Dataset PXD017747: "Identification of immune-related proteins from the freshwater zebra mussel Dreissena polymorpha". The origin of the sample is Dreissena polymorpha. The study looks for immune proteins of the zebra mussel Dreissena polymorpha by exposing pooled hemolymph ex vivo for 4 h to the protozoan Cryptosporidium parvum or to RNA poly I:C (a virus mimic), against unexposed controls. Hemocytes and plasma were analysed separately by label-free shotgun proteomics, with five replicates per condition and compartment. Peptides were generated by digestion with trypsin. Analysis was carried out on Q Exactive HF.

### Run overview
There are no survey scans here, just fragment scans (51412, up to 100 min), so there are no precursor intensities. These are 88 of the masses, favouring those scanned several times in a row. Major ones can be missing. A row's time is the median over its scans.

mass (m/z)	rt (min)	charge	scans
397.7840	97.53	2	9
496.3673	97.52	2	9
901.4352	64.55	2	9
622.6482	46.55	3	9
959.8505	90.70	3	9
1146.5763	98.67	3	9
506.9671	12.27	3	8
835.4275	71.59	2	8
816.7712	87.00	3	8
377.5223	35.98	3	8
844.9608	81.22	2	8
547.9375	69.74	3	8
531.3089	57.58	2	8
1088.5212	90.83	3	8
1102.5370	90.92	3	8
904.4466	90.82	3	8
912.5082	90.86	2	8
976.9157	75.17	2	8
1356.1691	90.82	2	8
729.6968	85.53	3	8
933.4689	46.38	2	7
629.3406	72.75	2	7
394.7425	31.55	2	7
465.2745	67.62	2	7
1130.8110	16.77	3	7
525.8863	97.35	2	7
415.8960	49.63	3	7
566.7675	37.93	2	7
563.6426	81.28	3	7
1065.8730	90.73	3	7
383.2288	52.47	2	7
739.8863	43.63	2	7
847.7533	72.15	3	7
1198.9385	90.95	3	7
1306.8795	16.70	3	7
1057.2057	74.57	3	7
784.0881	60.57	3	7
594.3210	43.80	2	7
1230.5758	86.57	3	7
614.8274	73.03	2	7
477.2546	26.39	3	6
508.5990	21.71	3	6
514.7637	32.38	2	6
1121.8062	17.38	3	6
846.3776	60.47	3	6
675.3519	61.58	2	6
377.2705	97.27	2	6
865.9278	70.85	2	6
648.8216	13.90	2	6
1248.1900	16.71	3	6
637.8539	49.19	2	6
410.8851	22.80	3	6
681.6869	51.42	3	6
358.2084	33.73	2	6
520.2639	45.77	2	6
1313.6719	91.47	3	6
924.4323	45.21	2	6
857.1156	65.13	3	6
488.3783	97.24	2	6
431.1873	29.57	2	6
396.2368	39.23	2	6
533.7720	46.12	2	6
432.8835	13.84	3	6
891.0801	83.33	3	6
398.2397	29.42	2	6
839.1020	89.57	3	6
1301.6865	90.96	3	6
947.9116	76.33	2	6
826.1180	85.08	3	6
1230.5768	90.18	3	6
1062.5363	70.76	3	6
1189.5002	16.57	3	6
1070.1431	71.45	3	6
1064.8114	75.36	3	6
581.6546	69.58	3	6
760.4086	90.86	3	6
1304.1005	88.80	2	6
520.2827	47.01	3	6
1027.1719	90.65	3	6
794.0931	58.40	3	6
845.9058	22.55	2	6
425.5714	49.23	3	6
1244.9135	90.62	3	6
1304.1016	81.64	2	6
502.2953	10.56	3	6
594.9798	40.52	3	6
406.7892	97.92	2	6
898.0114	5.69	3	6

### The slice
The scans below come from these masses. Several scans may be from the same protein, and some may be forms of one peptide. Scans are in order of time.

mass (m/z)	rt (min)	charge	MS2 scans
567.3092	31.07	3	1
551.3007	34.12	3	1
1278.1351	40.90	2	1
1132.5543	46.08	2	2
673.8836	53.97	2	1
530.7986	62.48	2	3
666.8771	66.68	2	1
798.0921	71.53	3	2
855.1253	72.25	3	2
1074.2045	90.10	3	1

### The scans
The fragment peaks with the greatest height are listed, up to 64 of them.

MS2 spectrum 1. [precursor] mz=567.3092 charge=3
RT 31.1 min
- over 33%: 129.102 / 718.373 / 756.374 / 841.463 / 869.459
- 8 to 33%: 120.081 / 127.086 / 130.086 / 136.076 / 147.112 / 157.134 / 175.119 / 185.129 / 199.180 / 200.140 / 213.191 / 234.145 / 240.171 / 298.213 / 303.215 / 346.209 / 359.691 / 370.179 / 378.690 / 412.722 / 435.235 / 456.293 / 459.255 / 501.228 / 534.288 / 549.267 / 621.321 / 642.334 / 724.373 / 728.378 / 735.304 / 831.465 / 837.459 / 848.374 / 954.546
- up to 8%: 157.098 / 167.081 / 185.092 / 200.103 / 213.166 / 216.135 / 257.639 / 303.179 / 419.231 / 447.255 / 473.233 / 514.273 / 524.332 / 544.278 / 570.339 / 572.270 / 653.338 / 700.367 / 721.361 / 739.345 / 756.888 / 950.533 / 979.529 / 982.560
Fragment annotation: 147.112: y1 +K, 346.209: y4 +GAA, 447.255: y5 +T, 534.288: y6 +S, 621.321: y7 +S, 718.373: y8 +P, 359.691: y8²⁺, 831.465: y9 +I, 514.273: b6, 257.639: b6²⁺, 642.334: b7 +Q, 756.374: b8 +N, 378.690: b8²⁺, 869.459: b9 +I, 435.235: b9²⁺, 129.102: y1-H2O, 130.086: y1-NH3, 200.140: y2-H2O, 700.367: y8-H2O, 739.345: b8-NH3, 370.179: b8-NH3²⁺, 728.378: a8, 841.463: a9, 157.098: internal PS-CO, 167.081: internal PS-H2O, 185.092: internal PS, 200.103: internal AQ, 501.228: internal PSSTGA
Top candidate: GGRTAAQNIIPSSTGAAK
Confidence: 0.99
Other contenders: -

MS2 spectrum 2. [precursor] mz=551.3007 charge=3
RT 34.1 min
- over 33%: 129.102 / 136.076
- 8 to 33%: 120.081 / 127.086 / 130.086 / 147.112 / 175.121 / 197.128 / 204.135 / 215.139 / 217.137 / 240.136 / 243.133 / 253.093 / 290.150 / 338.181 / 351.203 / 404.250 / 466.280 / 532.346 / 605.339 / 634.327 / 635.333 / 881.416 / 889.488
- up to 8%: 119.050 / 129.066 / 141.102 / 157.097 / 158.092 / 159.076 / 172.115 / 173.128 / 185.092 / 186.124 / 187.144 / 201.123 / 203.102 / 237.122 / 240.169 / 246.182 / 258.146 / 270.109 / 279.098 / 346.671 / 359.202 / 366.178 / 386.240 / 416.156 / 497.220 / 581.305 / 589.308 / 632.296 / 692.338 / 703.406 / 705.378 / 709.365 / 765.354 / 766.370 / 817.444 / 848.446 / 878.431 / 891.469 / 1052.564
Fragment annotation: 147.112: y1 +K, 246.182: y2 +V, 404.250: y4 +SA, 532.346: y5 +K, 889.488: y8 +DEI, 1052.564: y9 +Y, 705.378: y13²⁺, 243.133: b2 +LE, 878.431: b8, 129.102: y1-H2O, 130.086: y1-NH3, 386.240: y4-H2O, 215.139: a2, 240.136: internal SAV-H2O, 258.146: internal SAV, 136.076: imm. Y
Top candidate: LEKGATYDEIKSAVK
Confidence: 0.99
Other contenders: -

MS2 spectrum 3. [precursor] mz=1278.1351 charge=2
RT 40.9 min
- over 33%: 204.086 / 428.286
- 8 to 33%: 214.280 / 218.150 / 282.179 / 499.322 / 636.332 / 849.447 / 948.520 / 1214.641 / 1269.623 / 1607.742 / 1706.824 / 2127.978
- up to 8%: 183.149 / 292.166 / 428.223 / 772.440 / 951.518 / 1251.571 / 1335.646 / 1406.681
Fragment annotation: 218.150: y2 +AK, 428.286: y4 +PL, 499.322: y5 +A, 772.440: y7 +C(cam)L, 1335.646: y12, 1406.681: y13 +A, 1607.742: y15 +SN, 1706.824: y16 +V, 292.166: b2 +YK, 636.332: b5 +KTD, 849.447: b7 +NV, 948.520: b8 +V, 2127.978: b19, 1269.623: precursor-NH3²⁺, 282.179: internal LAP
Top candidate: YKKTDNVVSNASC(cam)TTNC(cam)LAPLAK
Confidence: 0.90
Other contenders: -

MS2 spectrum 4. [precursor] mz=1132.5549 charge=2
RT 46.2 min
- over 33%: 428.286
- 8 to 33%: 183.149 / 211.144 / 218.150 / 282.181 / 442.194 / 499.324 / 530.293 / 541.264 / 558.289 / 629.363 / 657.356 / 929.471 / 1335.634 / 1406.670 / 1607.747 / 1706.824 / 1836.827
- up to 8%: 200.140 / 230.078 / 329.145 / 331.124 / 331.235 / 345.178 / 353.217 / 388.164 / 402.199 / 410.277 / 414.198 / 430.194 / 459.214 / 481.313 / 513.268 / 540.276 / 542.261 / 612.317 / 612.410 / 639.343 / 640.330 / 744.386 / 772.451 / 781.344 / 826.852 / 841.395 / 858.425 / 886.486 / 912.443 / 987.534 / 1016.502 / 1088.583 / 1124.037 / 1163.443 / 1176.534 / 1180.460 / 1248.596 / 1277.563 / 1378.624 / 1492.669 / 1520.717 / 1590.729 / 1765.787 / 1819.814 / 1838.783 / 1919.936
Against scan 3, the neutral mass is about 291.16 Da lighter. Recurring here: scan 3's y2, y4, y5, y7, y12, y13, y15 and y16. Moved by the same mass: scan 3's b5 to 345.178 (b3 here), b7 to 558.289 (b5 here), b8 to 657.356 (b6 here), b19 to 1836.827 (b17 here).
Fragment annotation: 218.150: y2 +AK, 331.235: y3 +L, 428.286: y4 +P, 499.324: y5 +A, 612.410: y6 +L, 772.451: y7 +C(cam), 886.486: y8 +N, 987.534: y9 +T, 1088.583: y10 +T, 1248.596: y11 +C(cam), 1335.634: y12 +S, 1406.670: y13 +A, 1520.717: y14 +N, 1607.747: y15 +S, 1706.824: y16 +V, 1919.936: y18 +NV, 345.178: b3 +KTD, 459.214: b4 +N, 558.289: b5 +V, 657.356: b6 +V, 744.386: b7 +S, 858.425: b8 +N, 929.471: b9 +A, 1016.502: b10 +S, 1176.534: b11 +C(cam), 1277.563: b12 +T, 1378.624: b13 +T, 1492.669: b14 +N, 826.852: b15²⁺ +C(cam), 1765.787: b16 +L, 1836.827: b17 +A, 200.140: y2-H2O, 410.277: y4-H2O, 1590.729: y15-NH3, 442.194: b4-NH3, 540.276: b5-H2O, 541.264: b5-NH3, 639.343: b6-H2O, 640.330: b6-NH3, 841.395: b8-NH3, 912.443: b9-NH3, 1819.814: b17-NH3, 530.293: a5, 629.363: a6, 1124.037: precursor-NH3²⁺, 183.149: internal PL-CO, 211.144: internal PL, 230.078: internal DN, 282.181: internal LAP, 329.145: internal DNV, 331.124: internal TDN, 353.217: internal APLA, 388.164: internal NC(cam)L, 430.194: internal TDNV
Top candidate: KTDNVVSNASC(cam)TTNC(cam)LAPLAK
Confidence: 0.99
Other contenders: -

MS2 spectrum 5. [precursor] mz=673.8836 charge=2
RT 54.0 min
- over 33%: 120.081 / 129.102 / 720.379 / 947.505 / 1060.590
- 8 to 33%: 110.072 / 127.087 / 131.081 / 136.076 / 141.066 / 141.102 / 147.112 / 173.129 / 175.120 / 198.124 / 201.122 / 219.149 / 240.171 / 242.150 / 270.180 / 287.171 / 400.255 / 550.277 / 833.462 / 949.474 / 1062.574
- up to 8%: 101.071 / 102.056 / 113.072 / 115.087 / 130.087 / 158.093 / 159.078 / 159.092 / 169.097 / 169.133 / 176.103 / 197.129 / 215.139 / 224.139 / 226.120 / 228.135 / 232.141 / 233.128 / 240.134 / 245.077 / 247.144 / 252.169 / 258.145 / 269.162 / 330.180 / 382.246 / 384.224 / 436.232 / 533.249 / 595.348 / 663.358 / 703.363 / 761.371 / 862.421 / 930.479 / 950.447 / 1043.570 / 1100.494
Fragment annotation: 175.120: y1 +R, 232.141: y2 +G, 436.232: y4 +GF, 550.277: y5 +N, 663.358: y6 +I, 720.379: y7 +G, 833.462: y8 +I, 947.505: y9 +N, 1060.590: y10 +I, 287.171: b2 +TK(cam), 400.255: b3 +I, 158.093: y1-NH3, 533.249: y5-NH3, 930.479: y9-NH3, 1043.570: y10-NH3, 269.162: b2-H2O, 382.246: b3-H2O, 228.135: internal IN, 120.081: imm. F
Top candidate: TK(cam)INIGINGFGR
Confidence: 0.50
Other contenders: (cam)-TKINIGINGFGR 0.40

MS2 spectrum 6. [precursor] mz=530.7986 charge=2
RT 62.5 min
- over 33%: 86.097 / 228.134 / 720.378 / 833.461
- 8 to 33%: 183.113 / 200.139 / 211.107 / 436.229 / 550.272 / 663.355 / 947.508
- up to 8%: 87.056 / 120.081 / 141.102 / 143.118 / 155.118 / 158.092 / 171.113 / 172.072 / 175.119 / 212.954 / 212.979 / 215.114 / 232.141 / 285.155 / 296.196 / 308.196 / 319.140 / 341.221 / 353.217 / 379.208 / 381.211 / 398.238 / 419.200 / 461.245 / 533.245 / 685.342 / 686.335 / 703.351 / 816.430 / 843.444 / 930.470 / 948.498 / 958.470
Fragment annotation: 175.119: y1 +R, 232.141: y2 +G, 379.208: y3 +F, 436.229: y4 +G, 550.272: y5 +N, 663.355: y6 +I, 720.378: y7 +G, 833.461: y8 +I, 947.508: y9 +N, 228.134: b2 +IN, 341.221: b3 +I, 398.238: b4 +G, 158.092: y1-NH3, 215.114: y2-NH3, 419.200: y4-NH3, 533.245: y5-NH3, 703.351: y7-NH3, 816.430: y8-NH3, 930.470: y9-NH3, 211.107: b2-NH3, 381.211: b4-NH3, 200.139: a2, 143.118: internal IG-CO, 171.113: internal IG, 172.072: internal NG, 285.155: internal NIG, 319.140: internal NGF, 86.097: imm. L/I, 87.056: imm. N, 120.081: imm. F
Top candidate: INIGINGFGR
Confidence: 0.99
Other contenders: -

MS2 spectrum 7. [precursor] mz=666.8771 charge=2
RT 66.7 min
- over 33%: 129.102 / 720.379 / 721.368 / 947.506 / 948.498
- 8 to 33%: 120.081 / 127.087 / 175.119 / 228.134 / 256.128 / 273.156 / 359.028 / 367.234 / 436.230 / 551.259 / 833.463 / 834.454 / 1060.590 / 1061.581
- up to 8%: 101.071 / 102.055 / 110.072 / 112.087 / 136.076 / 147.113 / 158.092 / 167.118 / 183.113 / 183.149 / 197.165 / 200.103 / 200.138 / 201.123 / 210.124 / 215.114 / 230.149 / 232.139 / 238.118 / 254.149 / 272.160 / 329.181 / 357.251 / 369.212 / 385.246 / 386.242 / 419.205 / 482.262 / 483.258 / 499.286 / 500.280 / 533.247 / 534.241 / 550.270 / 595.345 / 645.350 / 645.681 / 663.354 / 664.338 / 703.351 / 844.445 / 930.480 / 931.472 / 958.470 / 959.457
Against scan 6, this peptide measures about 272.16 Da heavier. Recurring here: scan 6's y1, y2, y4, y5, y6, y7, y8 and y9. Moved by the same mass: that scan's b2 to 500.280 (b4 here).
Fragment annotation: 175.119: y1 +R, 232.139: y2 +G, 436.230: y4 +GF, 550.270: y5 +N, 663.354: y6 +I, 720.379: y7 +G, 833.463: y8 +I, 947.506: y9 +N, 1060.590: y10 +I, 273.156: b2 +TK(carb), 386.242: b3 +I, 500.280: b4 +N, 158.092: y1-NH3, 215.114: y2-NH3, 419.205: y4-NH3, 533.247: y5-NH3, 703.351: y7-NH3, 930.480: y9-NH3, 256.128: b2-NH3, 369.212: b3-NH3, 483.258: b4-NH3, 112.087: imm. R-NH3, 120.081: imm. F
Top candidate: TK(carb)INIGINGFGR
Confidence: 0.80
Other contenders: (carb)-TKINIGINGFGR 0.10

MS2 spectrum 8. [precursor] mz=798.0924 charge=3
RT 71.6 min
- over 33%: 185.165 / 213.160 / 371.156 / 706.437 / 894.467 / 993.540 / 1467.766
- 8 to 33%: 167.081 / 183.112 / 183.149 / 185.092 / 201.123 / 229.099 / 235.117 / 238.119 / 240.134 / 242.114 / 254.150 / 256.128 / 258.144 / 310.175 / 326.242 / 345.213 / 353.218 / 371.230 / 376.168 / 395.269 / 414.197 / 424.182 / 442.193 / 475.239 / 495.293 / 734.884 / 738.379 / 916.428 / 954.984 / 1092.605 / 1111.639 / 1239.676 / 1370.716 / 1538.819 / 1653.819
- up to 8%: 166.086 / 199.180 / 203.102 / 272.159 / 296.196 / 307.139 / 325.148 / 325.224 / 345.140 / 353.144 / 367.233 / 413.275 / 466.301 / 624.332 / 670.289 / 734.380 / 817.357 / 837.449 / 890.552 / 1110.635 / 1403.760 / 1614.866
Fragment annotation: 310.175: y2 +YK, 495.293: y4 +GK, 624.332: y5 +E, 738.379: y6 +N, 837.449: y7 +V, 894.467: y8 +G, 993.540: y9 +V, 1092.605: y10 +V, 1239.676: y11 +F, 1370.716: y12 +M, 1467.766: y13 +P, 734.380: y13²⁺, 1538.819: y14 +A, 1653.819: y15 +D, 954.984: y18²⁺ +PSA, 213.160: b2 +VI, 326.242: b3 +I, 413.275: b4 +S, 395.269: b4-H2O, 466.301: b5-H2O, 185.165: a2, 167.081: internal PS-H2O, 183.112: internal IS-H2O, 185.092: internal PS, 201.123: internal IS, 229.099: internal PM, 238.119: internal SAP-H2O, 254.150: internal ISA-H2O, 256.128: internal SAP, 272.159: internal ISA, 345.140: internal SADA, 371.156: internal PSAD, 376.168: internal PMF, 442.193: internal PSADA, 475.239: internal PMFV, 734.884: y13²⁺ iso1
Top candidate: VIISAPSADAPMFVVGVNEGKYK
Confidence: 0.99
Other contenders: -

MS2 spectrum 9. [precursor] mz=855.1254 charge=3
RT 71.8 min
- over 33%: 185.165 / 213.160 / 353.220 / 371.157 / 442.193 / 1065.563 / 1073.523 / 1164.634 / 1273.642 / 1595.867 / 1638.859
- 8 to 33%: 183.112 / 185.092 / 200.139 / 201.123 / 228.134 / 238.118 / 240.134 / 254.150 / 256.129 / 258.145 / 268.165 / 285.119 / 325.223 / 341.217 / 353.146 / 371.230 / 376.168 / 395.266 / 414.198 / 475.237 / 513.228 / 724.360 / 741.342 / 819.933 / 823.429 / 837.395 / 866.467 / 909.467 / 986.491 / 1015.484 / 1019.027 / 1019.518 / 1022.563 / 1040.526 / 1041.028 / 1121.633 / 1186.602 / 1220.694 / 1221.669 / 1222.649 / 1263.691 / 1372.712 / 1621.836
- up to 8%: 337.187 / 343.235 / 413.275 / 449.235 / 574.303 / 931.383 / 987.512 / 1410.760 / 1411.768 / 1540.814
Fragment annotation: 909.467: y7, 1065.563: y9 +GV, 1164.634: y10 +V, 1263.691: y11 +V, 1410.760: y12 +F, 1638.859: y14 +PM, 819.933: y14²⁺, 1040.526: y19²⁺, 213.160: b2 +VI, 413.275: b4 +IS, 574.303: y10-NH3²⁺, 1621.836: y14-NH3, 395.266: b4-H2O, 185.165: a2, 238.118: internal SAP-H2O, 256.129: internal SAP, 371.157: internal PSAD, 376.168: internal PMF, 442.193: internal PSADA, 475.237: internal PMFV, 1041.028: y19²⁺ iso1, 1411.768: y12 iso1
Top candidate: VIISAPSADAPMFVVGVNEGKYK(carb)K
Confidence: 0.25
Other contenders: VIISAPSADAPMFVVGVNEGK(carb)YKK 0.15; another sequence or form 0.60

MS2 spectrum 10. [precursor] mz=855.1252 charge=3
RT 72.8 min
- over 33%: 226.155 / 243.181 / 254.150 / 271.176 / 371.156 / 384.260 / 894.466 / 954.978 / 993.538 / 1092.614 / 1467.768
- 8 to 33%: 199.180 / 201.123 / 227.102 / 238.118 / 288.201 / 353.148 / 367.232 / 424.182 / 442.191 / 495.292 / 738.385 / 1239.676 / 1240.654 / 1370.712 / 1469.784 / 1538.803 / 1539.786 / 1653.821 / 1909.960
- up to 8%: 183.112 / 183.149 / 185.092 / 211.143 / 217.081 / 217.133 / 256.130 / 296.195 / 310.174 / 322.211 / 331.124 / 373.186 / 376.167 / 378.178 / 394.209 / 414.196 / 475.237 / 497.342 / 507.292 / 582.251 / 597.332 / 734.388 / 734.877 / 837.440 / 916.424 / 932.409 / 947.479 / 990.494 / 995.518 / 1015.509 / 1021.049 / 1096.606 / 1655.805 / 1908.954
Compared with scan 8, the neutral mass is about 171.10 Da heavier. Shared peaks include that scan's y10, y11, y12, y13, y13²⁺, y14, y15 and y18²⁺. Moved by the same mass: that scan's b2 to 384.260 (b3 here), b3 to 497.342 (b4 here).
Fragment annotation: 310.174: y2 +YK, 495.292: y4 +GK, 738.385: y6 +NE, 837.440: y7 +V, 894.466: y8 +G, 993.538: y9 +V, 1092.614: y10 +V, 1239.676: y11 +F, 1370.712: y12 +M, 1467.768: y13 +P, 734.388: y13²⁺, 1538.803: y14 +A, 1653.821: y15 +D, 1908.954: y18 +PSA, 954.978: y18²⁺, 990.494: y19²⁺ +A, 271.176: b2 +K(carb)V, 384.260: b3 +I, 497.342: b4 +I, 1096.606: b11, 597.332: b12²⁺ +P, 254.150: b2-NH3, 367.232: b3-NH3, 243.181: a2, 183.112: internal IS-H2O, 185.092: internal PS, 201.123: internal IS, 238.118: internal SAP-H2O, 256.130: internal SAP, 371.156: internal PSAD, 376.167: internal PMF, 442.191: internal PSADA, 475.237: internal PMFV, 1909.960: y18 iso1
Top candidate: K(carb)VIISAPSADAPMFVVGVNEGKYK
Confidence: 0.80
Other contenders: (carb)-KVIISAPSADAPMFVVGVNEGKYK 0.05

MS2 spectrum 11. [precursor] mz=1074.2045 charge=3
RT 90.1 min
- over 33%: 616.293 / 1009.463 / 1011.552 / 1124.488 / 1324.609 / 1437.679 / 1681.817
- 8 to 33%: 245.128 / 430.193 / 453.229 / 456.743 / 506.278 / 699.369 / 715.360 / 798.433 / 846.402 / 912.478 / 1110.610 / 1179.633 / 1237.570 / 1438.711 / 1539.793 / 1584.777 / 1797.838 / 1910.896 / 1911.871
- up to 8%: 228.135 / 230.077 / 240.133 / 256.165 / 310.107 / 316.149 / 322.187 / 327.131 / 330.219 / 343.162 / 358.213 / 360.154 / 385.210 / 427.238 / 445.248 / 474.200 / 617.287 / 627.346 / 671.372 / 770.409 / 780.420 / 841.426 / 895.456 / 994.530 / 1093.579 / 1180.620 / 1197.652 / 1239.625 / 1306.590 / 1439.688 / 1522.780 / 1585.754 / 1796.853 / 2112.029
Fragment annotation: 322.187: y2 +FR, 453.229: y3 +M, 616.293: y4 +Y, 715.360: y5 +V, 846.402: y6 +M, 1009.463: y7 +Y, 1124.488: y8 +D, 1237.570: y9 +L, 1324.609: y10 +S, 1437.679: y11 +I, 1584.777: y12 +F, 1681.817: y13 +P, 1796.853: y14 +D, 1910.896: y15 +N, 256.165: b3 +AAL, 385.210: b4 +E, 699.369: b7 +KGE, 798.433: b8 +V, 912.478: b9 +N, 456.743: b9²⁺, 1011.552: b10 +V, 506.278: b10²⁺, 1110.610: b11 +V, 1197.652: b12 +S, 1539.793: b15 +IND, 770.409: b15²⁺, 1306.590: y10-H2O, 780.420: b8-H2O, 895.456: b9-NH3, 994.530: b10-NH3, 1093.579: b11-NH3, 1179.633: b12-H2O, 1180.620: b12-NH3, 1522.780: b15-NH3, 671.372: a7, 228.135: internal IN, 230.077: internal ND, 245.128: internal PF, 316.149: internal SLD, 327.131: internal NDP, 343.162: internal EVN, 358.213: internal PFI, 360.154: internal DPF, 430.193: internal SIND, 445.248: internal PFIS, 474.200: internal NDPF
Top candidate: AALEKGEVNVVSINDPFISLDYMVYMFR
Confidence: 0.99
Other contenders: -

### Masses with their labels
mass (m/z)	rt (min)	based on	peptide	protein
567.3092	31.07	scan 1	GGRTAAQNIIPSSTGAAK	Glyceraldehyde-3-phosphate dehydrogenase (A0A9D4GTI0)
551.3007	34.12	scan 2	LEKGATYDEIKSAVK	Glyceraldehyde-3-phosphate dehydrogenase (A0A9D4GTI0)
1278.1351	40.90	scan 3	YKKTDNVVSNASC(cam)TTNC(cam)LAPLAK	Glyceraldehyde-3-phosphate dehydrogenase (A0A9D4GTI0)
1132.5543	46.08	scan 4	KTDNVVSNASC(cam)TTNC(cam)LAPLAK	Glyceraldehyde-3-phosphate dehydrogenase (A0A9D4GTI0)
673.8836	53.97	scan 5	TK(cam)INIGINGFGR (site uncertain)	Glyceraldehyde-3-phosphate dehydrogenase (A0A9D4GTI0)
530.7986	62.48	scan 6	INIGINGFGR	Glyceraldehyde-3-phosphate dehydrogenase (A0A9D4GTI0)
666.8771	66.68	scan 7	TK(carb)INIGINGFGR (site uncertain)	Glyceraldehyde-3-phosphate dehydrogenase (A0A9D4GTI0)
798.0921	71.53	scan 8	VIISAPSADAPMFVVGVNEGKYK	Glyceraldehyde-3-phosphate dehydrogenase (A0A9D4GTI0)
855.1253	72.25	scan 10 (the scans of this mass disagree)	K(carb)VIISAPSADAPMFVVGVNEGKYK (site uncertain)	Glyceraldehyde-3-phosphate dehydrogenase (A0A9D4GTI0)
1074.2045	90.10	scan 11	AALEKGEVNVVSINDPFISLDYMVYMFR	Glyceraldehyde-3-phosphate dehydrogenase (A0A9D4GTI0)

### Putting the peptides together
- Scans 1, 2, 3, 4, 5, 6, 7, 8, 10 and 11: 9 peptides of Glyceraldehyde-3-phosphate dehydrogenase (DPMN_123012, A0A9D4GTI0). These scans cover residues 2-13, 21-48, 118-162, 198-215 and 249-263 of its 337 residues. Scan 9 may belong here too.